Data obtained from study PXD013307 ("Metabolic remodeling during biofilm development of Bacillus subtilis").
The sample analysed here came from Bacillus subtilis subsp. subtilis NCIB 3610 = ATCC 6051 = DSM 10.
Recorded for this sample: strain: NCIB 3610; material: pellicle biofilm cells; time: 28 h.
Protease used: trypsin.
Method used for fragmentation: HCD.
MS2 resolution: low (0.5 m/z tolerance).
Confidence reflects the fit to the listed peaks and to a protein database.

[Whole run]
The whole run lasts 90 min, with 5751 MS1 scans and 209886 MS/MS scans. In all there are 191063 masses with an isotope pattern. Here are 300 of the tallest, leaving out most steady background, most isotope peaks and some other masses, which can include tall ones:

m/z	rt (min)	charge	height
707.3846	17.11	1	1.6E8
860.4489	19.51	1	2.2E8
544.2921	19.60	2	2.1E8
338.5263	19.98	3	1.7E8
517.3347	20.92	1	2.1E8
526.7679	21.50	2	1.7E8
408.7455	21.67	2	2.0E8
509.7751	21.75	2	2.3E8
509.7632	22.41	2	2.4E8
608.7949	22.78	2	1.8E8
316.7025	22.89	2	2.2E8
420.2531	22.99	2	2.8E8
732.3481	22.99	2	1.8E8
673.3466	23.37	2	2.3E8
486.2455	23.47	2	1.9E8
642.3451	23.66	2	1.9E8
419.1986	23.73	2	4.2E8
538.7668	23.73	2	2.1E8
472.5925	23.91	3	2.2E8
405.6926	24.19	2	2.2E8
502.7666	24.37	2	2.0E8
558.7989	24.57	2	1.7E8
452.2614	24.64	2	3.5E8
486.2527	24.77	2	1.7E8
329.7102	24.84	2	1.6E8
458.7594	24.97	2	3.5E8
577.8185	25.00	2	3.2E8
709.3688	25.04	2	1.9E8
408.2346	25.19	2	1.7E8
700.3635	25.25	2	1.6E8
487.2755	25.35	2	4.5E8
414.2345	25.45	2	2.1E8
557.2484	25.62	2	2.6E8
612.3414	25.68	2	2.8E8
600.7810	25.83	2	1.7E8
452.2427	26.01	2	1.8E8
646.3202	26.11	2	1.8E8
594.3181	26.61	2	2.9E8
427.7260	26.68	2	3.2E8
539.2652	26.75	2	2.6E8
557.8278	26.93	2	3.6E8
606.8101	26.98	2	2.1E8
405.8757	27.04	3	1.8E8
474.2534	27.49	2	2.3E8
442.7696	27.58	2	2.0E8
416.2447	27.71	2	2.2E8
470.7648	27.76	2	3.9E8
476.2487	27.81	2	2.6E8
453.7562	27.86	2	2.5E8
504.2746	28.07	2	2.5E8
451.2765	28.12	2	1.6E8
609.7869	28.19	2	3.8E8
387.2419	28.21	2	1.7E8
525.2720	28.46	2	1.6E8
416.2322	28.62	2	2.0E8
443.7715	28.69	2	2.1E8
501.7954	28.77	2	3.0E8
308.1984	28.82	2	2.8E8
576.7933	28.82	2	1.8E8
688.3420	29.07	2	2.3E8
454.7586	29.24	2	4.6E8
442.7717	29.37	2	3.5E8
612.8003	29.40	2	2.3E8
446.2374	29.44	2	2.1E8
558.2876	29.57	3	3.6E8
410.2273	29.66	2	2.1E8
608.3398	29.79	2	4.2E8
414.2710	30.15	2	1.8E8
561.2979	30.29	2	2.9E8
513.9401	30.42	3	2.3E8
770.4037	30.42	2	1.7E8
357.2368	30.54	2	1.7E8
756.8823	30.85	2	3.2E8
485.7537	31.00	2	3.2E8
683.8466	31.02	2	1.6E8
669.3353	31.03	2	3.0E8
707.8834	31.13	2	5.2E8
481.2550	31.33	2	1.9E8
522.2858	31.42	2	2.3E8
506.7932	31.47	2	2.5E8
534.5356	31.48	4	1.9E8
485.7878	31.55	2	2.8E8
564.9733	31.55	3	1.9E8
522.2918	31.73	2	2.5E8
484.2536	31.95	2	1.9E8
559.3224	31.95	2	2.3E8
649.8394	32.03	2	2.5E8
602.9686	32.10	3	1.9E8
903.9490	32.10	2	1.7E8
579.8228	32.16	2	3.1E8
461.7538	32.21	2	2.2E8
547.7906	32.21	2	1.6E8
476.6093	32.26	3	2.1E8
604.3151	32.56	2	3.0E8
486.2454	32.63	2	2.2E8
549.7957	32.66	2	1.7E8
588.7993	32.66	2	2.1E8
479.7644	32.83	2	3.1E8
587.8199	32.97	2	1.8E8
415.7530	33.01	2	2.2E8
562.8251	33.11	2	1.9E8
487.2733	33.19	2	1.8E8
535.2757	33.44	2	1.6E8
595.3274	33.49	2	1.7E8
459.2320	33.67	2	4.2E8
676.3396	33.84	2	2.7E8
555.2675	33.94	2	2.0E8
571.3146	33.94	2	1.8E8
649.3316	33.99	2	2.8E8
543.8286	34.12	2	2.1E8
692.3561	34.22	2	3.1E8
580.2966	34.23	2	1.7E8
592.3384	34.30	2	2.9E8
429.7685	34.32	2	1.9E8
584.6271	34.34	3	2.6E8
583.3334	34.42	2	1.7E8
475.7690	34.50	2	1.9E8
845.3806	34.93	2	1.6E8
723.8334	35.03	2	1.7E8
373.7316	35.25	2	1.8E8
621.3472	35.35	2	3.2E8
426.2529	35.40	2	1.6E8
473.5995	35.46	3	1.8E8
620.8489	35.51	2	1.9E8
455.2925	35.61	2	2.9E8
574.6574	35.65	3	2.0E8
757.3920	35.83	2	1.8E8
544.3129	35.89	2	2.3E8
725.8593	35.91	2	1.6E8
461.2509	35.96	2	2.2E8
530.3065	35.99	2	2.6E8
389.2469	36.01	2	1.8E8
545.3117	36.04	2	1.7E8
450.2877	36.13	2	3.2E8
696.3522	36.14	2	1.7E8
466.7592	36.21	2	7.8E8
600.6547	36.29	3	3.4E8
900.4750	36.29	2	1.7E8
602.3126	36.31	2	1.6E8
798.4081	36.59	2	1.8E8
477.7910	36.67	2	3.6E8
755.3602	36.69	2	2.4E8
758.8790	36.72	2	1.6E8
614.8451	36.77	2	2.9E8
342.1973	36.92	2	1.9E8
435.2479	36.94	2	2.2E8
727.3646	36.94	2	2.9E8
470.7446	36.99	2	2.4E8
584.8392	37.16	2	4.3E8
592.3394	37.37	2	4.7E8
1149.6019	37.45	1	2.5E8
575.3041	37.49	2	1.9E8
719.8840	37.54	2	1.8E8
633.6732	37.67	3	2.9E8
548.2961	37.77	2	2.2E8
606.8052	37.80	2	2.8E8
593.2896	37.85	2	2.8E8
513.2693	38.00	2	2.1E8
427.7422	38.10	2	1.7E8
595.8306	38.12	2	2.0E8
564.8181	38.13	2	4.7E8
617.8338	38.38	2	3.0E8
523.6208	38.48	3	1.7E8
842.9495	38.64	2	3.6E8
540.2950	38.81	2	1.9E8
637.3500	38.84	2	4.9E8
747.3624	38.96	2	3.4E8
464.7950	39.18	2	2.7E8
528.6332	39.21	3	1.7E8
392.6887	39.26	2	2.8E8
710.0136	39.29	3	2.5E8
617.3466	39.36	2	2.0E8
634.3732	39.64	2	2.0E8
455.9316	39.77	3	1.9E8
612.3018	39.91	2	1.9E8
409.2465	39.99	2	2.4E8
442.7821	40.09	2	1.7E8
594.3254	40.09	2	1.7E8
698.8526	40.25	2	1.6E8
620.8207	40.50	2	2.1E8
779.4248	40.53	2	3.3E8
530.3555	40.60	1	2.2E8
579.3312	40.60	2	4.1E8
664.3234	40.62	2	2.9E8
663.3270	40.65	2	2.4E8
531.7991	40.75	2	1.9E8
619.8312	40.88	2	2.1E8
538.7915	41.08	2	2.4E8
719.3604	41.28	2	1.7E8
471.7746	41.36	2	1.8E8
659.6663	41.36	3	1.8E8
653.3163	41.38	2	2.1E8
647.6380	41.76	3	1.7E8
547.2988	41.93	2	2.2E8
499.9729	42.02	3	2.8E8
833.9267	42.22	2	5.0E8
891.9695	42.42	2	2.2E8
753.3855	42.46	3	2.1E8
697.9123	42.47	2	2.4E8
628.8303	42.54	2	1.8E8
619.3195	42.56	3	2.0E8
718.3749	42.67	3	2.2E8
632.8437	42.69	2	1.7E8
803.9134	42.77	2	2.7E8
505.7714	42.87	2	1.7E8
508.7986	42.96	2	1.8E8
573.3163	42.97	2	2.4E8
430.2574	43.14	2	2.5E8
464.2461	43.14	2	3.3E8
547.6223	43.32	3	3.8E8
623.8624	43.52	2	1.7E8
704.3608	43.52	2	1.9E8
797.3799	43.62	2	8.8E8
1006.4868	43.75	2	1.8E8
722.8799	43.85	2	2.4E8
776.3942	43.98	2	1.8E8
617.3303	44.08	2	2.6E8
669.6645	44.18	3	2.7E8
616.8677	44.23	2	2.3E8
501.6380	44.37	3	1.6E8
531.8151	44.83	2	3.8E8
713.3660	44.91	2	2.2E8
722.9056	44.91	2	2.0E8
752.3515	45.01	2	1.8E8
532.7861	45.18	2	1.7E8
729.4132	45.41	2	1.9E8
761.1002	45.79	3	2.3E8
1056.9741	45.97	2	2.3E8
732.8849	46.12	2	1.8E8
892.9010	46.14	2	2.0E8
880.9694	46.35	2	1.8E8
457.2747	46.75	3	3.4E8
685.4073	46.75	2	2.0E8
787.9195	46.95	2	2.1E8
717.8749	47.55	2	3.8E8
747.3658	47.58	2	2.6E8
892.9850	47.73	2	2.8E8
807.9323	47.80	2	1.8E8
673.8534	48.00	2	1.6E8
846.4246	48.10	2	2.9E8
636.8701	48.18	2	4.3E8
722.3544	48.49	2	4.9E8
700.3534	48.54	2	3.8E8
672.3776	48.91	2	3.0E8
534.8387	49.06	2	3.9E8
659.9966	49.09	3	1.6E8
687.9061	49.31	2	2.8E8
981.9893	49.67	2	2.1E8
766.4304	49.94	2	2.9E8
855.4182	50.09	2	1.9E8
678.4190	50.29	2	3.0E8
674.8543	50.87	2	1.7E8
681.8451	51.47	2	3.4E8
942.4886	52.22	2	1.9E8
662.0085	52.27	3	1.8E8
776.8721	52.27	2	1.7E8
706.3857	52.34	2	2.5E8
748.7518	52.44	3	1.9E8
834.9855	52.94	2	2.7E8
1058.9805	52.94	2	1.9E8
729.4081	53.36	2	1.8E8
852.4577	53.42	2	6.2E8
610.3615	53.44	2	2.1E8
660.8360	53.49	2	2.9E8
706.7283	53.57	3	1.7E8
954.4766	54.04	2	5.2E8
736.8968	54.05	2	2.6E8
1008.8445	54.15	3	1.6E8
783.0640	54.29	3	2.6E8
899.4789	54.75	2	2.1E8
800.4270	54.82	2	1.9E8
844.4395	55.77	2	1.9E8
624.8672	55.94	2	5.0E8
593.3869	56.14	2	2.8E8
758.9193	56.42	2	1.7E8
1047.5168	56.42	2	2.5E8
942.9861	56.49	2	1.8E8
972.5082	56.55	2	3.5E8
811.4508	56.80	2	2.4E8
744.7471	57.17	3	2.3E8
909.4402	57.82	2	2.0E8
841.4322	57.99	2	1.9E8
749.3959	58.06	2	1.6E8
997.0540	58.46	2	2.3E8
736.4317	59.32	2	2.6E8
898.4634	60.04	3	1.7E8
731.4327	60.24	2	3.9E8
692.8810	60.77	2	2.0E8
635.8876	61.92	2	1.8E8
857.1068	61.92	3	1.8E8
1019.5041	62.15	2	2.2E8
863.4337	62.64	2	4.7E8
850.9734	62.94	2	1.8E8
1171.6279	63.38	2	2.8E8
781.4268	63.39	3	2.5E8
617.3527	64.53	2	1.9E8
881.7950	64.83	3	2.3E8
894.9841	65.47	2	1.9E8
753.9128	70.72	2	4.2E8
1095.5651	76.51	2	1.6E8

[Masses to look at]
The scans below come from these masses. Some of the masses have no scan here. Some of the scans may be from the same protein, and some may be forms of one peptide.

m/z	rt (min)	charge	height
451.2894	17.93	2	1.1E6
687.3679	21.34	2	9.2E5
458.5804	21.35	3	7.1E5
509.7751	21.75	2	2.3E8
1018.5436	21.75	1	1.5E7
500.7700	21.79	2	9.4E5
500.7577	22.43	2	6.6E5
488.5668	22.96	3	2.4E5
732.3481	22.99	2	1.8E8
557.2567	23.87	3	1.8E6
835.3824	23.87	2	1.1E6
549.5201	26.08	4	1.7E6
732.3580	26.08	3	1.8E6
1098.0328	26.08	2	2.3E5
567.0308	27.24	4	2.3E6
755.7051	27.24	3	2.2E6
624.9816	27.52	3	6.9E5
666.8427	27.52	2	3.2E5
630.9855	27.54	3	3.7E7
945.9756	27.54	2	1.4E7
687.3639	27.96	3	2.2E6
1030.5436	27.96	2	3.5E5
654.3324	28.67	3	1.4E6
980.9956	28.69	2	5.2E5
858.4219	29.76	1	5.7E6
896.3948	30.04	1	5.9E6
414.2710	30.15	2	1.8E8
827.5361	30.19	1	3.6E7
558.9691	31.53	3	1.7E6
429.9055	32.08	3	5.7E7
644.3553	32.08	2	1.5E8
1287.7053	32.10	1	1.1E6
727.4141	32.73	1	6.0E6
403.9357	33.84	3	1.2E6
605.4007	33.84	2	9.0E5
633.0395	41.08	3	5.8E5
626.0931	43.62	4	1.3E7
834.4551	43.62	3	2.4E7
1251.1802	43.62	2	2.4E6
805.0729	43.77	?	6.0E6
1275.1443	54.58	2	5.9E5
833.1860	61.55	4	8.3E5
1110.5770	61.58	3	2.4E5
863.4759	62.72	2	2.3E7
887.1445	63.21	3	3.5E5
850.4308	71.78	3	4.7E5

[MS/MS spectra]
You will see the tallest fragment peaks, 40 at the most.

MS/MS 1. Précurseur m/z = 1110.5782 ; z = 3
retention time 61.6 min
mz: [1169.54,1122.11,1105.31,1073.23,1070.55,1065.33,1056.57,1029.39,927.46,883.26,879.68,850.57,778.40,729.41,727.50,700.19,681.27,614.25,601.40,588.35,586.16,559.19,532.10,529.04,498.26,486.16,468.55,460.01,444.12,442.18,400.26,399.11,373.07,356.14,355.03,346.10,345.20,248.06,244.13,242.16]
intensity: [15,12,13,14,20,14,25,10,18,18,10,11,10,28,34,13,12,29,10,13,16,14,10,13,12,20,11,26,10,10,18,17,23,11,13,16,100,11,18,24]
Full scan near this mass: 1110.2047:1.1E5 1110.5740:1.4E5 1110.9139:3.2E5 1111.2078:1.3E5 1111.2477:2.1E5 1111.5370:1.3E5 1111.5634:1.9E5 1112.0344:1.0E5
Peak identities:
248.06,y2
345.20,y3
460.01,y4
559.19,y5
729.41,y7
927.46,y8
1056.57,y9
529.04,y9 2+
1169.54,y10
850.57,y14 2+
1029.39,y18 2+
1065.33,y19 2+
1122.11,y20 2+
242.16,b2
614.25,b5
727.50,b6
883.26,b8
601.40,b11 2+
1070.55,b10-NH3
442.18,y4-H2O or b8 2+
Proposed sequence: LKNEEIGVGFNAATGEWVNMIEK[Butyryl]GIVDPTK [highly likely]
Protein: Chaperonin GroEL (groEL, P28598)

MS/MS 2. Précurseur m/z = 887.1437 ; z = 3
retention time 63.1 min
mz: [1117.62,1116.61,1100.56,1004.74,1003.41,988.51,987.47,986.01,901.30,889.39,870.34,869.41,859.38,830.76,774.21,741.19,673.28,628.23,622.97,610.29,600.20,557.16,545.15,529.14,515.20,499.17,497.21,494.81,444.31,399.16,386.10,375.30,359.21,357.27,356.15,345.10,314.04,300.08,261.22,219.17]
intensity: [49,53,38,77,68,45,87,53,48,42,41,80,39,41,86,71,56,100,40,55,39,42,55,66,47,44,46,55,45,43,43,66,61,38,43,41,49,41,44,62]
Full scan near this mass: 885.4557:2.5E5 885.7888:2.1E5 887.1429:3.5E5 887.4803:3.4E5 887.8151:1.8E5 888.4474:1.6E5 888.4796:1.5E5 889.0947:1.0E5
Peak identities:
375.30,y3
545.15,y5
1003.41,y9
1116.61,y10
673.28,y12 2+
987.47,b9
1100.56,b10 or y21 2+
988.51,b9 isotope
Proposed sequence: KAM[Oxidation]LEDIAVLTGGEVITEDLGLDLK [highly likely]
Protein: Chaperonin GroEL (groEL, P28598)

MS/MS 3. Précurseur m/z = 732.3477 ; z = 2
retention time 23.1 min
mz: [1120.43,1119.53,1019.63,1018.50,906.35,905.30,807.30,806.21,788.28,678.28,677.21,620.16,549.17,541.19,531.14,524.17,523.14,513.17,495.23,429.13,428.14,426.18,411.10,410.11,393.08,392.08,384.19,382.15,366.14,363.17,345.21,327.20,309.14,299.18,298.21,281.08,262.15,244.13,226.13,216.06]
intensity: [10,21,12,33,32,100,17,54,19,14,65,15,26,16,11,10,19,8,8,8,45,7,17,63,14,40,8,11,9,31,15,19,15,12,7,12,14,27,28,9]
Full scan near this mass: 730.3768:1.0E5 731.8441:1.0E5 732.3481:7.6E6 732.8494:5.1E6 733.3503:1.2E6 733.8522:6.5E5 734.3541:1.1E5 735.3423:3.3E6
Peak identities:
262.15,y2
363.17,y3
549.17,y5
620.16,y6
677.21,y7
806.21,y8
905.30,y9
1018.50,y10
1119.53,y11
244.13,b2
345.21,b3
788.28,y8-H2O
226.13,b2-H2O
327.20,b3-H2O
428.14,b4-H2O
541.19,b5-H2O
216.06,a2
531.14,y5-H2O or a5
678.28,y7 isotope
807.30,y8 isotope
906.35,y9 isotope
1019.63,y10 isotope
1120.43,y11 isotope
Proposed sequence: ENTTIVEGAGETDK [almost certain]
Protein: Chaperonin GroEL (groEL, P28598)

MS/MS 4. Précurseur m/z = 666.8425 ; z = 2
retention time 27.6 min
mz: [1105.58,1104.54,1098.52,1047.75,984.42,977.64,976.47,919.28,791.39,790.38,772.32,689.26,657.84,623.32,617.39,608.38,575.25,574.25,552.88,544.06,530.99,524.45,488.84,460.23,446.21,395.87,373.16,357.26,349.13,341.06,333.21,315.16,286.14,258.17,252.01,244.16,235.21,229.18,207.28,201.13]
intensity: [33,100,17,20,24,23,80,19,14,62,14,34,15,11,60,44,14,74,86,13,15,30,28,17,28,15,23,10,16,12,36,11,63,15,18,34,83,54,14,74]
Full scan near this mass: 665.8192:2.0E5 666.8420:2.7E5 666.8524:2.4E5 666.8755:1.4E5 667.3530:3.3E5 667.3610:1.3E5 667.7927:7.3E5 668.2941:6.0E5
Peak identities:
333.21,y3
446.21,y4
574.25,y5
689.26,y6
790.38,y7
395.87,y7 2+
919.28,y8
460.23,y8 2+
976.47,y9
488.84,y9 2+
1047.75,y10
524.45,y10 2+
1104.54,y11
552.88,y11 2+
617.39,y12 2+
229.18,b2
286.14,b3
357.26,b4
315.16,y3-H2O
772.32,y7-H2O
201.13,a2
258.17,a3
657.84,prec-H2O 2+
575.25,y5 isotope
791.39,y7 isotope
977.64,y9 isotope
1105.58,y11 isotope
Proposed sequence: VEGAGETDKISAR [almost certain]
Protein: Chaperonin GroEL (groEL, P28598)

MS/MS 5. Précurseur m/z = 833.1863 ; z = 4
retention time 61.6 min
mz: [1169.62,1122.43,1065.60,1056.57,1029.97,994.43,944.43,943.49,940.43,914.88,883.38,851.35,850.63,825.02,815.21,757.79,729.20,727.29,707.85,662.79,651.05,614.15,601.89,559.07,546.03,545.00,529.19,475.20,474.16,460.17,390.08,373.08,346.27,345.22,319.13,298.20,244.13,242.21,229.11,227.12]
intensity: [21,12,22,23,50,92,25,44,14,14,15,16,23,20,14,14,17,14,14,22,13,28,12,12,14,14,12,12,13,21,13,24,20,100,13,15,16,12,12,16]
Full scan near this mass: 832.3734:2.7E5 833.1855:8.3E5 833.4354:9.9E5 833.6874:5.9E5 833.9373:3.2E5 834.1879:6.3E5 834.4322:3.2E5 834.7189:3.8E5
The same neutral mass as scan 1, at another charge and at about the same time. The peaks in common include scan 1's b8, y3, y4, y7, y9, y10, y14 2+ and y20 2+.
Peak identities:
345.22,y3
460.17,y4
729.20,y7
1056.57,y9
1169.62,y10
651.05,y11 2+
707.85,y12 2+
850.63,y14 2+
914.88,y15 2+
943.49,y16 2+
994.43,y17 2+
1029.97,y18 2+
1122.43,y20 2+
242.21,b2
614.15,b5
727.29,b6
883.38,b8
940.43,b9
Proposed sequence: LKNEEIGVGFNAATGEWVNMIEK[Butyryl]GIVDPTK [about even]
Protein: Chaperonin GroEL (groEL, P28598), if the peptide is right

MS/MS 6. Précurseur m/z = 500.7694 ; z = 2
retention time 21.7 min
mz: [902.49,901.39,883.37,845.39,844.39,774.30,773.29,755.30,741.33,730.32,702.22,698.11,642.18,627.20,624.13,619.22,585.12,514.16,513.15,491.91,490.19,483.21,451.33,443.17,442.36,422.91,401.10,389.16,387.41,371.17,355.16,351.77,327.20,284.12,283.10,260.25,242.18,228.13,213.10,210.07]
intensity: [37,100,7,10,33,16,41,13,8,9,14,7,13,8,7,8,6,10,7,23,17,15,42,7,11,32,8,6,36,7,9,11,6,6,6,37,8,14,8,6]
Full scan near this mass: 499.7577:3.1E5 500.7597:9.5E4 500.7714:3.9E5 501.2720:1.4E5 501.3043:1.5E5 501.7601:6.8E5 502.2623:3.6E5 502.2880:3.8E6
Peak identities:
260.25,y2
389.16,y3
490.19,y4
619.22,y5
702.22,y6
351.77,y6 2+
773.29,y7
387.41,y7 2+
844.39,y8
422.91,y8 2+
901.39,y9
451.33,y9 2+
228.13,b3
741.33,b8
242.18,y2-H2O
371.17,y3-H2O
755.30,y7-H2O
883.37,y9-H2O
442.36,y9-H2O 2+
210.07,b3-H2O
483.21,a6
491.91,prec-H2O 2+
774.30,y7 isotope
845.39,y8 isotope
902.49,y9 isotope
Proposed sequence: VGAAT[Dehydrated]ETELK [highly likely]; VGAATE[Dehydrated]TELK [less likely]
The site of the modification is ambiguous.
Protein: Chaperonin GroEL (groEL, P28598)

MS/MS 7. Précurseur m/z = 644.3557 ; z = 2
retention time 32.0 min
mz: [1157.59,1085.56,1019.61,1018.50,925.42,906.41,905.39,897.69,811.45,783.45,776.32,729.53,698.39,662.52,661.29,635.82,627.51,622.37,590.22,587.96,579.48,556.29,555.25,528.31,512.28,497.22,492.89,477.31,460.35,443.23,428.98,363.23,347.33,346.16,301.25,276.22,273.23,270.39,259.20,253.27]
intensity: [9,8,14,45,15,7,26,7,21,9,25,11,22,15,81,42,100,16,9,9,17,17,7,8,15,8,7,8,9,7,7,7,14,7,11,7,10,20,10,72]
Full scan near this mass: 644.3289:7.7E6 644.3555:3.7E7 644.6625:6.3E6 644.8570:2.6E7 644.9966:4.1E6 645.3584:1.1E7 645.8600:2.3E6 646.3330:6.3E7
Peak identities:
276.22,y2
363.23,y3
477.31,y4
590.22,y5
661.29,y6
776.32,y7
905.39,y8
1018.50,y9
587.96,y10 2+
512.28,b4
698.39,b6
811.45,b7
925.42,b8
259.20,y2-NH3
346.16,y3-NH3
1157.59,y10-NH3
253.27,b2-NH3
783.45,a7
1085.56,a10
906.41,y8 isotope
1019.61,y9 isotope
Proposed sequence: LRIEDALNSTR [almost certain]
Protein: Chaperonin GroEL (groEL, P28598)

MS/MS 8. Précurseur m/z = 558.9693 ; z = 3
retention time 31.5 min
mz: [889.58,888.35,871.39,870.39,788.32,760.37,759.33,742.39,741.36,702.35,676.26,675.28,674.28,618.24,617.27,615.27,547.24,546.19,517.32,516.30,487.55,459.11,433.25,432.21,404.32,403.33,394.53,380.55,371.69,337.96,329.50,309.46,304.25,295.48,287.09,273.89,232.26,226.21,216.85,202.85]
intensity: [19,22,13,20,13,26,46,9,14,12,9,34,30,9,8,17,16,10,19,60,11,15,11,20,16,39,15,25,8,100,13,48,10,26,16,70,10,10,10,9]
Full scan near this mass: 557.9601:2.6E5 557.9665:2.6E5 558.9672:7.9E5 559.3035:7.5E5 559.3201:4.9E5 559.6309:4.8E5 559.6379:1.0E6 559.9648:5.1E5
Peak identities:
516.30,y4
615.27,y5
702.35,y6
759.33,y7
870.39,y8
403.33,b8 2+
287.09,y2-NH3
741.36,y7-H2O
432.21,b4-H2O
546.19,b5-H2O
617.27,b6-H2O
618.24,b6-NH3
674.28,b7-H2O
675.28,b7-NH3
547.24,b5-NH3 or y11-H2O 2+
517.32,y4 isotope
676.26,b7-NH3 isotope
760.37,y7 isotope
871.39,y8 isotope
Proposed sequence: QIAHNAGLE[Dehydrated]GSVIVER [less likely]
Protein: Chaperonin GroEL (groEL, P28598), if the peptide is right

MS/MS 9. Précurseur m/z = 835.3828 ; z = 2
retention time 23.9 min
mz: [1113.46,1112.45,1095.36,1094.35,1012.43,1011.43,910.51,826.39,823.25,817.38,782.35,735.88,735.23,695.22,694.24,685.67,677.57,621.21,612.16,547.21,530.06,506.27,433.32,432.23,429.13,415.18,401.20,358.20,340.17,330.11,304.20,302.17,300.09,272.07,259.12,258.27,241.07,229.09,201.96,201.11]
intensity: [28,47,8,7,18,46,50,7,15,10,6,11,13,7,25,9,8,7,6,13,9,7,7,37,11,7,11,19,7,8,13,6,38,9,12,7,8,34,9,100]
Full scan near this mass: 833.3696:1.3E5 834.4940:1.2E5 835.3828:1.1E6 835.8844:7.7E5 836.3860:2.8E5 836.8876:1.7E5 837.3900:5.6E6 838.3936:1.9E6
Peak identities:
432.23,y3
547.21,y4
694.24,y5
823.25,y6
910.51,y7
1011.43,y8
506.27,y8 2+
1112.45,y9
621.21,y10 2+
685.67,y11 2+
735.23,y12 2+
201.11,b2
300.09,b3
429.13,b4
259.12,y2-NH3
415.18,y3-NH3
1094.35,y9-H2O
612.16,y10-H2O 2+
272.07,a3
401.20,a4
826.39,prec-H2O 2+
433.32,y3 isotope
695.22,y5 isotope
1012.43,y8 isotope
1113.46,y9 isotope
Proposed sequence: AQ[Deamidated]VEETTSEFDREK [almost certain]
Protein: Chaperonin GroEL (groEL, P28598)

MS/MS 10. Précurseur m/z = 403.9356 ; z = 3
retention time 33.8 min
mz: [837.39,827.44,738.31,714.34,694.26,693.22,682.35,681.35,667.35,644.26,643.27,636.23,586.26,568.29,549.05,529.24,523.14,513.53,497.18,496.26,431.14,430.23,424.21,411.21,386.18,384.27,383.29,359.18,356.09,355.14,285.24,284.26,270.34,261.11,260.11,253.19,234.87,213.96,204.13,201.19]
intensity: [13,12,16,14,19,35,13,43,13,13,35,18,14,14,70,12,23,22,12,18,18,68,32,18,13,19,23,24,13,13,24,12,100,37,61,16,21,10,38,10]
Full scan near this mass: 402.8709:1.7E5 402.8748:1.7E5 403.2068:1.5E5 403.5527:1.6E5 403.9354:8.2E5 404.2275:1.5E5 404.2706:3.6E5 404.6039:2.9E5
Peak identities:
260.11,y2
359.18,y3
430.23,y4
529.24,y5
586.26,y6
643.27,y7
714.34,y8
827.44,y9
513.53,y10 2+
549.05,y11 2+
383.29,b3
496.26,b4
284.26,b5 2+
681.35,b7
355.14,a3
431.14,y4 isotope
644.26,y7 isotope
682.35,b7 isotope
Proposed sequence: LAK[Butyryl]LAGGVAVIK [highly likely]
Protein: Chaperonin GroEL (groEL, P28598)

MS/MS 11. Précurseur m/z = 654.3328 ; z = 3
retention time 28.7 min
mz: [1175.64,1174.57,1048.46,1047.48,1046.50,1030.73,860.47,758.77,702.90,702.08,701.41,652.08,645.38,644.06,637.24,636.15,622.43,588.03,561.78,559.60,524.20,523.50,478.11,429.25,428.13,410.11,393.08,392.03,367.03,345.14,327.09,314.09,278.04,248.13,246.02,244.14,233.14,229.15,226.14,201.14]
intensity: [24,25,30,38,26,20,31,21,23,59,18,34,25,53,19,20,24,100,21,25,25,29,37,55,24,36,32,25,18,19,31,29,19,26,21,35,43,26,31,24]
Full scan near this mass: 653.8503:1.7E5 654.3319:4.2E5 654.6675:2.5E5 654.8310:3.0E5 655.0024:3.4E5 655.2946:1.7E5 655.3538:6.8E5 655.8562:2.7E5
Peak identities: nothing assigned
Proposed sequence: unidentified

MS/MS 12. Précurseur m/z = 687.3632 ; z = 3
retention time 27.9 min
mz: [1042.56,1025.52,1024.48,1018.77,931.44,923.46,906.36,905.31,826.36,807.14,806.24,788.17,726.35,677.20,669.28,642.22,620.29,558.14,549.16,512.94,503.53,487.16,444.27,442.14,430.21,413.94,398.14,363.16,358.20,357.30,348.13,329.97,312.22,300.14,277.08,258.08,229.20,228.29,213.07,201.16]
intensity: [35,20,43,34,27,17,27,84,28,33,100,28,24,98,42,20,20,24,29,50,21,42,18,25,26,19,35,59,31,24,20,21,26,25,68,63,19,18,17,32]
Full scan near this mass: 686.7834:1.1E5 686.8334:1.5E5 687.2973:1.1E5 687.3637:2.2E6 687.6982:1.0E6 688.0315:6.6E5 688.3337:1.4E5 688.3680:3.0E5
Compared with scan 3, the neutral mass is about 596.39 Da heavier. Recurring here: scan 3's y3, y5, y6, y7, y8 and y9.
Peak identities:
363.16,y3
549.16,y5
620.29,y6
677.20,y7
806.24,y8
905.31,y9
931.44,y17 2+
726.35,b6
1042.56,b9
788.17,y8-H2O
444.27,y9-H2O 2+
923.46,b8-H2O
1024.48,b9-H2O
512.94,b9-H2O 2+
807.14,y8 isotope
906.36,y9 isotope
1025.52,b9-H2O isotope
Proposed sequence: VVVTK[Butyryl]ENTTIVEGAGETDK [highly likely]
Protein: Chaperonin GroEL (groEL, P28598)

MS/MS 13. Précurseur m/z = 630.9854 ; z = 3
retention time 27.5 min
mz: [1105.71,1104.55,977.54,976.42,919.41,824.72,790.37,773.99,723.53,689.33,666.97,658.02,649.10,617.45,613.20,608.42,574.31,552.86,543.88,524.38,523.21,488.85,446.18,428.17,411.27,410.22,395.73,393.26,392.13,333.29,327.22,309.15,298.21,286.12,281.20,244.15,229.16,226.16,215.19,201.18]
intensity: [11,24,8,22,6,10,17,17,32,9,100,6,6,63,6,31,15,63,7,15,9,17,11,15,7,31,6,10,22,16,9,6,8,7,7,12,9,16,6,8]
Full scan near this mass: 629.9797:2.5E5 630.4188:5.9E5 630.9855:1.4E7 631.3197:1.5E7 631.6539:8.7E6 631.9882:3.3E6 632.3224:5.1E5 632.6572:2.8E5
Relative to scan 3, the neutral mass is about 427.25 Da heavier. The peaks in common include that scan's b2. Moved by the same mass: scan 3's y2 to 689.33 (y6 here), y3 to 790.37 (y7 here), y5 to 976.42 (y9 here), y7 to 1104.55 (y11 here).
Peak identities:
333.29,y3
574.31,y5
689.33,y6
790.37,y7
395.73,y7 2+
919.41,y8
976.42,y9
488.85,y9 2+
524.38,y10 2+
1104.55,y11
552.86,y11 2+
617.45,y12 2+
666.97,y13 2+
773.99,y15 2+
824.72,y16 2+
244.15,b2
229.16,y2-NH3
608.42,y12-H2O 2+
658.02,y13-H2O 2+
428.17,b4-H2O or y4-H2O
446.18,y4 or b4
723.53,y14 2+ or b14 2+
977.54,y9 isotope
1105.71,y11 isotope
Proposed sequence: ENTTIVEGAGETDKISAR [almost certain]
Protein: Chaperonin GroEL (groEL, P28598)

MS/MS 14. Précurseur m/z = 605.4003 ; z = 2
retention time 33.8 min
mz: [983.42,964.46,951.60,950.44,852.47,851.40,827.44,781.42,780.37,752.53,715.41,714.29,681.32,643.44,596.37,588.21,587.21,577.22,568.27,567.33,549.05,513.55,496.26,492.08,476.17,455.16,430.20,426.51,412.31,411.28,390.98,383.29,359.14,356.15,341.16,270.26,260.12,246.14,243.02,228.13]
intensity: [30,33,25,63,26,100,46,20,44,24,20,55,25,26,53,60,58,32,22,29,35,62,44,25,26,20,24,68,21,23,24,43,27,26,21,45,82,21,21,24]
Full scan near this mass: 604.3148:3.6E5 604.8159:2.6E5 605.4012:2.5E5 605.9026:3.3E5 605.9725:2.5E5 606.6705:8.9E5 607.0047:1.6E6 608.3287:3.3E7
Same neutral mass as scan 10, in a different charge state and at about the same time. Recurring here: scan 10's y2, y3, y4, y7, y8, y9, y10 2+ and y11 2+.
Peak identities:
260.12,y2
359.14,y3
430.20,y4
643.44,y7
714.29,y8
827.44,y9
513.55,y10 2+
549.05,y11 2+
383.29,b3
496.26,b4
567.33,b5
681.32,b7
780.37,b8
851.40,b9
950.44,b10
243.02,y2-NH3
341.16,y3-H2O or b7 2+
596.37,prec-H2O 2+
715.41,y8 isotope
781.42,b8 isotope
852.47,b9 isotope
951.60,b10 isotope
Proposed sequence: LAK[Butyryl]LAGGVAVIK [highly likely]
Protein: Chaperonin GroEL (groEL, P28598)

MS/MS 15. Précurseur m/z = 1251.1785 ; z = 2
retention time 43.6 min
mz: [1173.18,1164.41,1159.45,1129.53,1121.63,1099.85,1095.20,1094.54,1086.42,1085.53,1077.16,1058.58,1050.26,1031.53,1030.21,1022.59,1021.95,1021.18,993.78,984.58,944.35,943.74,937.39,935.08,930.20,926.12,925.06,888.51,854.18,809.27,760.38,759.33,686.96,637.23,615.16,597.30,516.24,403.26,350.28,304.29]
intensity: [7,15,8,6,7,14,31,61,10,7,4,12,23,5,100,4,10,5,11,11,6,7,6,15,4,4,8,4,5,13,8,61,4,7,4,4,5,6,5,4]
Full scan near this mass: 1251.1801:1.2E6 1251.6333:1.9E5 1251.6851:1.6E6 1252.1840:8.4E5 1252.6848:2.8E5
Peak identities:
304.29,y2
403.26,y3
516.24,y4
615.16,y5
759.33,y7
888.51,y8
1058.58,y10
1129.53,y11
925.06,y17 2+
1030.21,y19 2+
1094.54,y20 2+
1159.45,y21 2+
809.27,b7
937.39,b8
1121.63,b10
993.78,b19 2+
1099.85,b21 2+
1164.41,b22 2+
597.30,y5-H2O
935.08,b18-H2O 2+
1022.59,a9
984.58,y9-NH3 or b19-H2O 2+
1050.26,b9 or b20 2+
760.38,y7 isotope
Proposed sequence: ALEEPIRQIAHNAGLEGSVIVER [almost certain]
Protein: Chaperonin GroEL (groEL, P28598)

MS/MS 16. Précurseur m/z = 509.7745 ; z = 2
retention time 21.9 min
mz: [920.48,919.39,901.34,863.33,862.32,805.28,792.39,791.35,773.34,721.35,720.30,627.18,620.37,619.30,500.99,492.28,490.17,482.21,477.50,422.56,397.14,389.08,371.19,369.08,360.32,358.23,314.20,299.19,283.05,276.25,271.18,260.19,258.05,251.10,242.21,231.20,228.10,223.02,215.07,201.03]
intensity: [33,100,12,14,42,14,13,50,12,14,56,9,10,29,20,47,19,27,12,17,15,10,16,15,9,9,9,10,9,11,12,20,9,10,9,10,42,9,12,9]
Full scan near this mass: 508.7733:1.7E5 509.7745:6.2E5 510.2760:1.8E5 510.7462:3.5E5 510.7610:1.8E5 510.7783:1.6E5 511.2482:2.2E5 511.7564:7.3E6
Relative to scan 6, this peptide measures about 18.01 Da heavier. The peaks in common include that scan's b3, y2, y3, y4 and y5. Shifted by that mass: scan 6's y6 to 720.30, y7 to 791.35, y8 to 862.32, y9 to 919.39.
Peak identities:
260.19,y2
389.08,y3
490.17,y4
619.30,y5
720.30,y6
791.35,y7
862.32,y8
919.39,y9
228.10,b3
299.19,b4
242.21,y2-H2O
371.19,y3-H2O
773.34,y7-H2O
271.18,a4
500.99,prec-H2O 2+
620.37,y5 isotope
721.35,y6 isotope
792.39,y7 isotope
863.33,y8 isotope
920.48,y9 isotope
Proposed sequence: VGAATETELK [almost certain]
Protein: Chaperonin GroEL (groEL, P28598)

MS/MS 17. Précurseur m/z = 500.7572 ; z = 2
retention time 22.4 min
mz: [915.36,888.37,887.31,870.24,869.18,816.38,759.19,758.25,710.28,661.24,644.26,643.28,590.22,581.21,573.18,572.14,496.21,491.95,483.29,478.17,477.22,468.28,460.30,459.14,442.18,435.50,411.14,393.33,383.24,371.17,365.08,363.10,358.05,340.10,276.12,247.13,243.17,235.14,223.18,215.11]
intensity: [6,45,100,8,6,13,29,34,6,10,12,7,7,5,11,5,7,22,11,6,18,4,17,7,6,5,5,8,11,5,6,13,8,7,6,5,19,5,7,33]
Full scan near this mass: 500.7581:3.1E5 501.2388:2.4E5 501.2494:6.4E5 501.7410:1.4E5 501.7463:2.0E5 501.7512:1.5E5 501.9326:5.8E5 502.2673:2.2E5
Against scan 7, this peptide measures about 287.20 Da lighter. The peaks in common include that scan's y2, y3, y4, y5 and y6. Shifted by that mass: scan 7's b6 to 411.14 (b4 here).
Peak identities:
276.12,y2
363.10,y3
477.22,y4
590.22,y5
661.24,y6
758.25,y7
887.31,y8
243.17,b2
340.10,b3
411.14,b4
459.14,y4-H2O
572.14,y5-H2O
573.18,y5-NH3
643.28,y6-H2O
644.26,y6-NH3
870.24,y8-NH3
215.11,a2
496.21,a5
491.95,prec-H2O 2+
478.17,y4 isotope
888.37,y8 isotope
Proposed sequence: IED[Dehydrated]ALNSTR [highly likely]
Protein: Chaperonin GroEL (groEL, P28598)

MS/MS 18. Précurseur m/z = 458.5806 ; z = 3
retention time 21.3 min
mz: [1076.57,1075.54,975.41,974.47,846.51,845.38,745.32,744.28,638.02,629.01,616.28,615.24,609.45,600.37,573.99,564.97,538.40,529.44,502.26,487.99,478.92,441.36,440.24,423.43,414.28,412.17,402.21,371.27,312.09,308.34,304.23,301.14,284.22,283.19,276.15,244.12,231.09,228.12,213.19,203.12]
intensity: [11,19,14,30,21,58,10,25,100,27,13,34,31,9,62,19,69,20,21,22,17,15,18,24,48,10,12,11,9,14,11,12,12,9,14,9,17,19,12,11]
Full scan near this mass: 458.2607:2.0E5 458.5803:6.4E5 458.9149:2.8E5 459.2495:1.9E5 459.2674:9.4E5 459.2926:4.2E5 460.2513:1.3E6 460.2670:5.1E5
Against scan 16, the neutral mass is about 355.19 Da heavier. The peaks in common include scan 16's b3. Moved by the same mass: scan 16's y2 to 615.24 (y4 here), y3 to 744.28 (y5 here), y4 to 845.38 (y6 here), y5 to 974.47 (y7 here), y6 to 1075.54 (y8 here).
Peak identities:
304.23,y2
502.26,y3
615.24,y4
308.34,y4 2+
744.28,y5
845.38,y6
423.43,y6 2+
974.47,y7
487.99,y7 2+
1075.54,y8
538.40,y8 2+
573.99,y9 2+
609.45,y10 2+
638.02,y11 2+
228.12,b3
414.28,y6-H2O 2+
478.92,y7-H2O 2+
564.97,y9-H2O 2+
629.01,y11-H2O 2+
371.27,b8-H2O 2+
600.37,b11 2+ or y10-H2O 2+
616.28,y4 isotope
745.32,y5 isotope
846.51,y6 isotope
975.41,y7 isotope
1076.57,y8 isotope
Proposed sequence: VGAATETELK[Butyryl]ER [highly likely]
Protein: Chaperonin GroEL (groEL, P28598)

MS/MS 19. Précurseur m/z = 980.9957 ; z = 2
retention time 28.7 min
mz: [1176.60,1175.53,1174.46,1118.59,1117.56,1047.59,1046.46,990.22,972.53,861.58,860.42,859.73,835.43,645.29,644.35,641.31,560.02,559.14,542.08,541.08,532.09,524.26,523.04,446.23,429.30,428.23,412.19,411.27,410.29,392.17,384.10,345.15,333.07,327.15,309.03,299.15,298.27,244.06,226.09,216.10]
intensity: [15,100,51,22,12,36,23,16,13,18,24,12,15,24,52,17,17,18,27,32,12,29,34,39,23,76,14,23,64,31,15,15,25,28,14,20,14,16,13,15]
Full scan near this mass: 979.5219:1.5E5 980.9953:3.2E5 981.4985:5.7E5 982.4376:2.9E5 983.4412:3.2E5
Against scan 13, the neutral mass is about 70.04 Da heavier. Recurring here: that scan's b2 and y3. Moved by the same mass, divided by the ion's charge: scan 13's y5 to 644.35, y7 to 860.42, y9 to 1046.46, y11 to 1174.46, y16 2+ to 859.73.
Peak identities:
333.07,y3
446.23,y4
644.35,y5
860.42,y7
1046.46,y9
1117.56,y10
1174.46,y11
859.73,y16 2+
244.06,b2
345.15,b3
559.14,b5
226.09,b2-H2O
327.15,b3-H2O
641.31,b6-NH3
216.10,a2
428.23,y4-H2O or b4-H2O
645.29,y5 isotope
Proposed sequence: ENTTIVEGAGETDK[Butyryl]ISAR [about even]
Protein: Chaperonin GroEL (groEL, P28598), if the peptide is right

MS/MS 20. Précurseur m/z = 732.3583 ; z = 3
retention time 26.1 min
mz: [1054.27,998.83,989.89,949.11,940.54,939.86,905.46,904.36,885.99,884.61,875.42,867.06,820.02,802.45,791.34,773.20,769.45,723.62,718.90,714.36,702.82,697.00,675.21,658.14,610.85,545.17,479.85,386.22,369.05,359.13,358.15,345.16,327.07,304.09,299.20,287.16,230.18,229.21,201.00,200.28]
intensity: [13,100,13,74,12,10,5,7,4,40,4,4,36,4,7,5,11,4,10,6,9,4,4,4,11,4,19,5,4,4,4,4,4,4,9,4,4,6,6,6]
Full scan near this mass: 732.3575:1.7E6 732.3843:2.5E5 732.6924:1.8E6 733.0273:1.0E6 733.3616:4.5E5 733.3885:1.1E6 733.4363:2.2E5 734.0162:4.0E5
Peak identities:
304.09,y2
802.45,y6
610.85,y9 2+
718.90,y11 2+
769.45,y12 2+
820.02,y13 2+
884.61,y14 2+
949.11,y15 2+
998.83,y16 2+
200.28,b2
299.20,b3
658.14,b6
287.16,y2-NH3
875.42,y14-H2O 2+
939.86,y15-H2O 2+
702.82,y17-H2O 3+
940.54,y7-H2O or y15-NH3 2+
989.89,y16-H2O 2+ or y16-NH3 2+
Proposed sequence: AQVEETTSEFDREKLQER [almost certain]
Protein: Chaperonin GroEL (groEL, P28598)

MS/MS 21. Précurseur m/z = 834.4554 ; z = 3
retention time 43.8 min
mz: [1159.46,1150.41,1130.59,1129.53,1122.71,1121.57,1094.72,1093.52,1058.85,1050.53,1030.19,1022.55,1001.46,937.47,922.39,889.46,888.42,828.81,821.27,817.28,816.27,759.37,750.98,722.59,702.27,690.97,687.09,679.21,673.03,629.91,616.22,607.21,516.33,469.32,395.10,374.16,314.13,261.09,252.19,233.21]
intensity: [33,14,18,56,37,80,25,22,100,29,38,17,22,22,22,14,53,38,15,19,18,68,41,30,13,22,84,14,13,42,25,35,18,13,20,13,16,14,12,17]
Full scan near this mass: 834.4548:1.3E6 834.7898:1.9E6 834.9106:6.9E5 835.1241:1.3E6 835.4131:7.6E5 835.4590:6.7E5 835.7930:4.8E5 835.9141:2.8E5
The same neutral mass as scan 15, in a different charge state and at about the same time. Recurring here: scan 15's b10, y4, y7, y8, y11, y19 2+, y20 2+ and y21 2+.
Peak identities:
516.33,y4
702.27,y6
759.37,y7
888.42,y8
1001.46,y9
1129.53,y11
690.97,y13 2+
1030.19,y19 2+
1094.72,y20 2+
1159.46,y21 2+
314.13,b3
937.47,b8
469.32,b8 2+
1050.53,b9
1121.57,b10
629.91,b11 2+
722.59,b13 2+
750.98,b14 2+
1022.55,a9
687.09,b12 2+ or y19 3+
889.46,y8 isotope
1122.71,b10 isotope
1130.59,y11 isotope
Proposed sequence: ALEEPIRQIAHNAGLEGSVIVER [almost certain]
Protein: Chaperonin GroEL (groEL, P28598)

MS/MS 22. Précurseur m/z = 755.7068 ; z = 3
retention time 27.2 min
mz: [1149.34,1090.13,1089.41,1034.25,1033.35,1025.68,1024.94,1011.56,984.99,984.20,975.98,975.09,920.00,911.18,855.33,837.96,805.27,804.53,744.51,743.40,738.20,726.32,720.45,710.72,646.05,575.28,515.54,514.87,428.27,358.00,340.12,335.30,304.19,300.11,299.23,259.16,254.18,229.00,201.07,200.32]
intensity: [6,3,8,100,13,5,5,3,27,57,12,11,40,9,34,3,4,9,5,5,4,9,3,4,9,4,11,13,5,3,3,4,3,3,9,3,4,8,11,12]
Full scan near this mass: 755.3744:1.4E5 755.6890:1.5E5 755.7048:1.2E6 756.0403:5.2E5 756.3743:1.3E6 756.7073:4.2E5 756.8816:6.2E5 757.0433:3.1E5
Against scan 20, this peptide measures about 70.05 Da heavier. The peaks in common include scan 20's b2, b3 and y2. Moved by the same mass, divided by the ion's charge: that scan's y9 2+ to 646.05, y12 2+ to 804.53, y13 2+ to 855.33, y15 2+ to 984.20.
Peak identities:
304.19,y2
743.40,y5
514.87,y7 2+
646.05,y9 2+
710.72,y10 2+
804.53,y12 2+
855.33,y13 2+
984.20,y15 2+
1033.35,y16 2+
200.32,b2
299.23,b3
428.27,b4
1011.56,y7-NH3
975.09,y15-H2O 2+
726.32,y5-NH3 or y17-H2O 3+
Proposed sequence: AQVEETTSEFDREK[Butyryl]LQER [highly likely]
Protein: Chaperonin GroEL (groEL, P28598)

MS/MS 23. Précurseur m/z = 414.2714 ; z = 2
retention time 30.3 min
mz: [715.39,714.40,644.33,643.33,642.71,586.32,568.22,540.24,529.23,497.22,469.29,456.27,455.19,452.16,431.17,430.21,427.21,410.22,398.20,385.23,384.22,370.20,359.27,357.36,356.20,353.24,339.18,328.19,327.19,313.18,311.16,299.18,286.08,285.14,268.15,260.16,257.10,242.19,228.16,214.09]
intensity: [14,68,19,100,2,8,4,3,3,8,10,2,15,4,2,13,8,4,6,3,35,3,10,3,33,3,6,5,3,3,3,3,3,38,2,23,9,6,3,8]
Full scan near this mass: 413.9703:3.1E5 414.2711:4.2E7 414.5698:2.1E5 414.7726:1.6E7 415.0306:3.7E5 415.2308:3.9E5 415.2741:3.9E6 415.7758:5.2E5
Relative to scan 10, the neutral mass is about 382.26 Da lighter. The peaks in common include scan 10's y2, y3, y4, y6, y7 and y8. Moved by the same mass: scan 10's b7 to 299.18 (b4 here).
Peak identities:
260.16,y2
359.27,y3
430.21,y4
586.32,y6
643.33,y7
714.40,y8
299.18,b4
398.20,b5
469.29,b6
568.22,b7
214.09,a3
370.20,a5
431.17,y4 isotope
644.33,y7 isotope
715.39,y8 isotope
Proposed sequence: LAGGVAVIK [almost certain]
Protein: Chaperonin GroEL (groEL, P28598)

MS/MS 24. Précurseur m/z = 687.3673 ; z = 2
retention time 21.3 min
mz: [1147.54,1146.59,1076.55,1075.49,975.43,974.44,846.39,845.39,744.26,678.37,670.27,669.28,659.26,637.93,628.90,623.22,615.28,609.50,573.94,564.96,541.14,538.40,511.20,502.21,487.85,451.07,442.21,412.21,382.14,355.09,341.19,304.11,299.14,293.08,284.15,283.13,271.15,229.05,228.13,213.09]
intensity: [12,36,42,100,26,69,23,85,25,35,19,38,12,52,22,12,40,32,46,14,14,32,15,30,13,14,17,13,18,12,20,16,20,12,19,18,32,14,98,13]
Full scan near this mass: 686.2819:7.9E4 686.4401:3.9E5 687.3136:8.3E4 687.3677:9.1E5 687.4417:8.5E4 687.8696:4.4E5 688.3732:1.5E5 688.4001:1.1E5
The same neutral mass as scan 18, at another charge and at about the same time. Recurring here: that scan's y6, y7, y7 2+, y8, y8 2+, y9 2+, y10 2+ and y11 2+.
Peak identities:
304.11,y2
502.21,y3
615.28,y4
744.26,y5
845.39,y6
974.44,y7
487.85,y7 2+
1075.49,y8
538.40,y8 2+
1146.59,y9
573.94,y9 2+
609.50,y10 2+
637.93,y11 2+
228.13,b3
299.14,b4
564.96,y9-H2O 2+
628.90,y11-H2O 2+
382.14,b5-H2O
511.20,b6-H2O
271.15,a4
678.37,prec-H2O 2+
846.39,y6 isotope
975.43,y7 isotope
1076.55,y8 isotope
1147.54,y9 isotope
Proposed sequence: VGAATETELK[Butyryl]ER [more likely than not]
Protein: Chaperonin GroEL (groEL, P28598), if the peptide is right

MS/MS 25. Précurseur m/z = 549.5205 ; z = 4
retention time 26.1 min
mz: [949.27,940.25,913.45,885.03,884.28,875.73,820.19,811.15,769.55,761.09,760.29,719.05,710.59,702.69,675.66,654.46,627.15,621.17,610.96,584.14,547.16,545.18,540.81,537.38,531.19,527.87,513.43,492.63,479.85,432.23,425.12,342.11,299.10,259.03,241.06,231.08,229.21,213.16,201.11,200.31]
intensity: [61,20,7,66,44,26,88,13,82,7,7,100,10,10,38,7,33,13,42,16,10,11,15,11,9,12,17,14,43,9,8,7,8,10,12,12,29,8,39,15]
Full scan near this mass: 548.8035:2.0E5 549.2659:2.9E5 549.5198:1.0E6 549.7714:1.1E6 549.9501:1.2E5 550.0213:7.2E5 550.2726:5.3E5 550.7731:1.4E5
The same neutral mass as scan 20, in a different charge state and at about the same time. Shared peaks include that scan's b2, b3, y9 2+, y11 2+, y12 2+, y13 2+, y14 2+ and y15 2+.
Peak identities:
432.23,y3
537.38,y8 2+
610.96,y9 2+
675.66,y10 2+
719.05,y11 2+
769.55,y12 2+
513.43,y12 3+
820.19,y13 2+
547.16,y13 3+
884.28,y14 2+
949.27,y15 2+
200.31,b2
299.10,b3
760.29,y12-H2O 2+
811.15,y13-H2O 2+
479.85,y11 3+ or y7 2+
Proposed sequence: AQVEETTSEFDREKLQER [almost certain]
Protein: Chaperonin GroEL (groEL, P28598)

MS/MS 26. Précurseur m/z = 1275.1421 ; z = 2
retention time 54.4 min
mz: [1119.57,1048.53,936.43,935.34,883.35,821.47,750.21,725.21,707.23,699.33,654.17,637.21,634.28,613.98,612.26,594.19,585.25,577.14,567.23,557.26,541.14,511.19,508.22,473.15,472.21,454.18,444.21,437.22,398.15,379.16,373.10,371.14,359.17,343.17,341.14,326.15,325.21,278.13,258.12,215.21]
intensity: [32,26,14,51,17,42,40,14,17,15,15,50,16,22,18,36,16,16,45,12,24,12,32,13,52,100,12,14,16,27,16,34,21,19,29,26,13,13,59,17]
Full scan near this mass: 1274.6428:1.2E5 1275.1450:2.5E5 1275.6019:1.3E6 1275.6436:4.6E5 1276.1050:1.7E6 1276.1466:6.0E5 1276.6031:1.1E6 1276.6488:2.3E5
Peak identities:
634.28,y5
1048.53,y8
613.98,b5
883.35,b8
699.33,a6
Proposed sequence: LKNEEIGVGFNAATGEWVNMIEK [about even]
Protein: Chaperonin GroEL (groEL, P28598), if the peptide is right

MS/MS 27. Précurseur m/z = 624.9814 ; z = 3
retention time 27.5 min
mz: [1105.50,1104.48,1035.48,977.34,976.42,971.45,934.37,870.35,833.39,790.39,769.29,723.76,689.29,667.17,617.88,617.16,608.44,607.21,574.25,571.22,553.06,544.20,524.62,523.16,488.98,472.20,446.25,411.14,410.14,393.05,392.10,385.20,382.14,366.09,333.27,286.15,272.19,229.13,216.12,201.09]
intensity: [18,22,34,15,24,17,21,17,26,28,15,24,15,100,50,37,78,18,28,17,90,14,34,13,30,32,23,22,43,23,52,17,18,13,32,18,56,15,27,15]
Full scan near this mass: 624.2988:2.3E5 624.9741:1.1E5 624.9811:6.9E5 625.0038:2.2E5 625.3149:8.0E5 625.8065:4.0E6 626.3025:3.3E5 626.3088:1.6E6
Peak identities:
333.27,y3
446.25,y4
574.25,y5
689.29,y6
790.39,y7
976.42,y9
488.98,y9 2+
524.62,y10 2+
1104.48,y11
553.06,y11 2+
617.16,y12 2+
667.17,y13 2+
723.76,y14 2+
769.29,b7
385.20,b7 2+
229.13,y2-NH3
608.44,y12-H2O 2+
410.14,b4-H2O
523.16,b5-H2O
216.12,a2
977.34,y9 isotope
1105.50,y11 isotope
Proposed sequence: ENT[Dehydrated]TIVEGAGETDKISAR [less likely]; ENTT[Dehydrated]IVEGAGETDKISAR [less likely]; E[Dehydrated]NTTIVEGAGETDKISAR [less likely]
The site of the modification is ambiguous.
Protein: Chaperonin GroEL (groEL, P28598)

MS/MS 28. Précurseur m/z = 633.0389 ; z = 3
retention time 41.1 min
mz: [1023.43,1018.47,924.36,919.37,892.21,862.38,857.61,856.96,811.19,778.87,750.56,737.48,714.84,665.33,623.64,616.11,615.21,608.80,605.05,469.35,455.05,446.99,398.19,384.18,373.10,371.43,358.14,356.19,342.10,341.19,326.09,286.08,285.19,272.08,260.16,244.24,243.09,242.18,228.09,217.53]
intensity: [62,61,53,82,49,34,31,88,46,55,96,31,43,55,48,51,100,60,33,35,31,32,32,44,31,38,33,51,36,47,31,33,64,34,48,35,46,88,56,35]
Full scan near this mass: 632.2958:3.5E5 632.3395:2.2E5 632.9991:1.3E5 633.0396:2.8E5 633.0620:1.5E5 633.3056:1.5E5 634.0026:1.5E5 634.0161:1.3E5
Compared with scan 16, this peptide measures about 878.56 Da heavier. Recurring here: that scan's y2, y8 and y9.
Peak identities:
260.16,y2
862.38,y8
919.37,y9
1018.47,y10
608.80,y11 2+
665.33,y12 2+
714.84,y13 2+
750.56,y14 2+
856.96,y17 2+
398.19,b5
469.35,b6
242.18,b3 or y2-H2O
Proposed sequence: LAGGVAVIK[Butyryl]VGAATETELK [highly likely]
Protein: Chaperonin GroEL (groEL, P28598)

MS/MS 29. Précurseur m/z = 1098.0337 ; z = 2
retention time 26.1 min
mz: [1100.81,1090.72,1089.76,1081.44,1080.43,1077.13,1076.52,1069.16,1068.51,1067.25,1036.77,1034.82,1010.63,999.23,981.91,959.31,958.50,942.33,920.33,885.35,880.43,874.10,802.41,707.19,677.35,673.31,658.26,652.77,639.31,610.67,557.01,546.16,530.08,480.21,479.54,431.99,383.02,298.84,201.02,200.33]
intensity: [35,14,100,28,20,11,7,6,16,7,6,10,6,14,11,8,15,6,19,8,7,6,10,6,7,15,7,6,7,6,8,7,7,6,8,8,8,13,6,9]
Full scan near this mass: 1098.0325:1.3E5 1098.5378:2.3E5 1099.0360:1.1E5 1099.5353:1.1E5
The same neutral mass as scan 25, in a different charge state and at about the same time. Recurring here: scan 25's b2, b3, y3 and y9 2+.
Peak identities:
431.99,y3
673.31,y5
802.41,y6
958.50,y7
610.67,y9 2+
200.33,b2
298.84,b3
557.01,b5
658.26,b6
1089.76,prec-NH3 2+
959.31,y7 isotope
Proposed sequence: AQVEETTSEFDREKLQER [almost certain]
Protein: Chaperonin GroEL (groEL, P28598)

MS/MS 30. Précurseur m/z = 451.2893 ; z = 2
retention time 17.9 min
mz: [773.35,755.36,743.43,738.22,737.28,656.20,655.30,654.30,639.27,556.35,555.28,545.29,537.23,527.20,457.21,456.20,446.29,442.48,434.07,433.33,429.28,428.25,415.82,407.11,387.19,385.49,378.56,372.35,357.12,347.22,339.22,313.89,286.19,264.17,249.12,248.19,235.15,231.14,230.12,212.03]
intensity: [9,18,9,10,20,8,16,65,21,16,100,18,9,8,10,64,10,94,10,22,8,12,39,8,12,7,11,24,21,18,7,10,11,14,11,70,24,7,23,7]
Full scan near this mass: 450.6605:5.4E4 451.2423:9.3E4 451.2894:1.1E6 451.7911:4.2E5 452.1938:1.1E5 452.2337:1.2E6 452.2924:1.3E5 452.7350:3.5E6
Peak identities:
248.19,y2
347.22,y3
446.29,y4
545.29,y5
743.43,y6
372.35,y6 2+
415.82,y7 2+
357.12,b3
456.20,b4
555.28,b5
654.30,b6
755.36,b7
230.12,y2-H2O
339.22,b3-H2O
537.23,b5-H2O
428.25,y4-H2O or a4
442.48,prec-H2O 2+
457.21,b4 isotope
556.35,b5 isotope
655.30,b6 isotope
Proposed sequence: ASK[Butyryl]VVVTK [highly likely]
Protein: Chaperonin GroEL (groEL, P28598)

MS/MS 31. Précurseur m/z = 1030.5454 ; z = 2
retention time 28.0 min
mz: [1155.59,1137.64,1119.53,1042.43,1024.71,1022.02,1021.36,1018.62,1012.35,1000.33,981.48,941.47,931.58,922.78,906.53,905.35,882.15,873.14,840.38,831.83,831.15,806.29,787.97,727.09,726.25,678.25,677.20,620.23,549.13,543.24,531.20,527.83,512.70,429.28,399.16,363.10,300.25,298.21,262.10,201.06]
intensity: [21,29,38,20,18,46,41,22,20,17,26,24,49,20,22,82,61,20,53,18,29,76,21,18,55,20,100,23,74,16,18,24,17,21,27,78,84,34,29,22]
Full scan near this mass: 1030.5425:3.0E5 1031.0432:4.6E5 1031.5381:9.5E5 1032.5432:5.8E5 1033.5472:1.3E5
Peak identities:
262.10,y2
363.10,y3
549.13,y5
620.23,y6
677.20,y7
806.29,y8
905.35,y9
1018.62,y10
1119.53,y11
831.83,y15 2+
882.15,y16 2+
931.58,y17 2+
981.48,y18 2+
298.21,b3
399.16,b4
726.25,b6
840.38,b7
941.47,b8
1042.43,b9
1155.59,b10
531.20,y5-H2O
1137.64,b10-H2O
1022.02,prec-H2O 2+
678.25,y7 isotope
727.09,b6 isotope
906.53,y9 isotope
Proposed sequence: VVVTK[Butyryl]ENTTIVEGAGETDK [less likely]
Protein: Chaperonin GroEL (groEL, P28598), if the peptide is right

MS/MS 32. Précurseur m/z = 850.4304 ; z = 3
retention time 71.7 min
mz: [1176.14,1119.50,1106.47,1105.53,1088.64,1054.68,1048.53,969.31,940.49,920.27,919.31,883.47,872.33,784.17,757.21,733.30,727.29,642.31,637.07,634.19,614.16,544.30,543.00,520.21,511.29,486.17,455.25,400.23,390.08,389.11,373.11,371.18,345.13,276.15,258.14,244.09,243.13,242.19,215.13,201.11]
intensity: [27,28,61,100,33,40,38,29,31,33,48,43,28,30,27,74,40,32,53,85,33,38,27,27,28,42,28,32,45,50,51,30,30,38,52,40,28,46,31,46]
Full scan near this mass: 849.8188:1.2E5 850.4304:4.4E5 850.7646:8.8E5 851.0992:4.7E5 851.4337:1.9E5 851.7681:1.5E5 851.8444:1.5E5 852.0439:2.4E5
Against scan 1, the neutral mass is about 780.44 Da lighter. The peaks in common include scan 1's b2, b5 and b6. Shifted by that mass: that scan's y9 to 276.15 (y2 here), y10 to 389.11 (y3 here).
Peak identities:
276.15,y2
389.11,y3
520.21,y4
634.19,y5
733.30,y6
919.31,y7
1048.53,y8
1105.53,y9
242.19,b2
614.16,b5
727.29,b6
784.17,b7
940.49,b9
544.30,b10 2+
637.07,b12 2+
883.47,b8 or y16 2+
920.27,y7 isotope
1106.47,y9 isotope
Proposed sequence: LKNEEIGVGFNAATGEWVNMIEK [almost certain]
Protein: Chaperonin GroEL (groEL, P28598)

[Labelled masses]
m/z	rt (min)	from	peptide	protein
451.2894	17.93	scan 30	ASK[Butyryl]VVVTK	groEL
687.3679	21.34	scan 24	VGAATETELK[Butyryl]ER (uncertain)	groEL, if the peptide is right
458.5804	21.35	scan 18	VGAATETELK[Butyryl]ER	groEL
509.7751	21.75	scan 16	VGAATETELK	groEL
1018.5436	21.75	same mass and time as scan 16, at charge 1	VGAATETELK	groEL
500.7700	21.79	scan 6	VGAAT[Dehydrated]ETELK (site uncertain)	groEL
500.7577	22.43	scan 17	IED[Dehydrated]ALNSTR	groEL
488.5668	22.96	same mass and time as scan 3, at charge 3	ENTTIVEGAGETDK	groEL
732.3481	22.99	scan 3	ENTTIVEGAGETDK	groEL
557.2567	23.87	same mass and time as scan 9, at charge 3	AQ[Deamidated]VEETTSEFDREK	groEL
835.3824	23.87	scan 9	AQ[Deamidated]VEETTSEFDREK	groEL
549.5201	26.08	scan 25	AQVEETTSEFDREKLQER	groEL
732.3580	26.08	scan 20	AQVEETTSEFDREKLQER	groEL
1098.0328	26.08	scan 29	AQVEETTSEFDREKLQER	groEL
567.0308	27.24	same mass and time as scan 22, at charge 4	AQVEETTSEFDREK[Butyryl]LQER	groEL
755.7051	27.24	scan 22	AQVEETTSEFDREK[Butyryl]LQER	groEL
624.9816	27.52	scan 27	ENT[Dehydrated]TIVEGAGETDKISAR (site uncertain)	groEL
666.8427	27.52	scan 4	VEGAGETDKISAR	groEL
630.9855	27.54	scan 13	ENTTIVEGAGETDKISAR	groEL
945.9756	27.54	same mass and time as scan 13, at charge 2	ENTTIVEGAGETDKISAR	groEL
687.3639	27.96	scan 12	VVVTK[Butyryl]ENTTIVEGAGETDK	groEL
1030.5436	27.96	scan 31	VVVTK[Butyryl]ENTTIVEGAGETDK (only a guess)	groEL, if the peptide is right
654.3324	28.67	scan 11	no label	-
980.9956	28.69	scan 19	ENTTIVEGAGETDK[Butyryl]ISAR (uncertain)	groEL, if the peptide is right
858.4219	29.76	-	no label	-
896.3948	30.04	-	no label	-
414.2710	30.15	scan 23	LAGGVAVIK	groEL
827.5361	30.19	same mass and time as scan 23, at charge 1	LAGGVAVIK	groEL
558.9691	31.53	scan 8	QIAHNAGLE[Dehydrated]GSVIVER (only a guess)	groEL, if the peptide is right
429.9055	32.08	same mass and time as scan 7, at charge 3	LRIEDALNSTR	groEL
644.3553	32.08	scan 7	LRIEDALNSTR	groEL
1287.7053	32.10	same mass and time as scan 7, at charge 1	LRIEDALNSTR	groEL
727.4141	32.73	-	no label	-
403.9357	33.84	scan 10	LAK[Butyryl]LAGGVAVIK	groEL
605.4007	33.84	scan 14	LAK[Butyryl]LAGGVAVIK	groEL
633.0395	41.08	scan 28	LAGGVAVIK[Butyryl]VGAATETELK	groEL
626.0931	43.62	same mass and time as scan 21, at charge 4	ALEEPIRQIAHNAGLEGSVIVER	groEL
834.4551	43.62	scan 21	ALEEPIRQIAHNAGLEGSVIVER	groEL
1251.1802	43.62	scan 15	ALEEPIRQIAHNAGLEGSVIVER	groEL
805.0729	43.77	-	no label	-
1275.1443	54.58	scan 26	LKNEEIGVGFNAATGEWVNMIEK (uncertain)	groEL, if the peptide is right
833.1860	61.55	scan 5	LKNEEIGVGFNAATGEWVNMIEK[Butyryl]GIVDPTK (uncertain)	groEL, if the peptide is right
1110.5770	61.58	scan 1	LKNEEIGVGFNAATGEWVNMIEK[Butyryl]GIVDPTK	groEL
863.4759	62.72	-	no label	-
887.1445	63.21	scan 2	KAM[Oxidation]LEDIAVLTGGEVITEDLGLDLK	groEL
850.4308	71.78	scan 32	LKNEEIGVGFNAATGEWVNMIEK	groEL

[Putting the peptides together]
- Scans 1, 2, 3, 4, 6, 7, 9, 10, 12, 13, 14, 15, 16, 17, 18, 20, 21, 22, 23, 25, 27, 28, 29, 30 and 32: 18 peptides of Chaperonin GroEL (groEL, P28598). These scans cover residues 284-308, 318-343, 349-390, 392-402 and 443-495 of its 544 residues. Scans 5, 8, 19, 24, 26 and 31 may belong here too.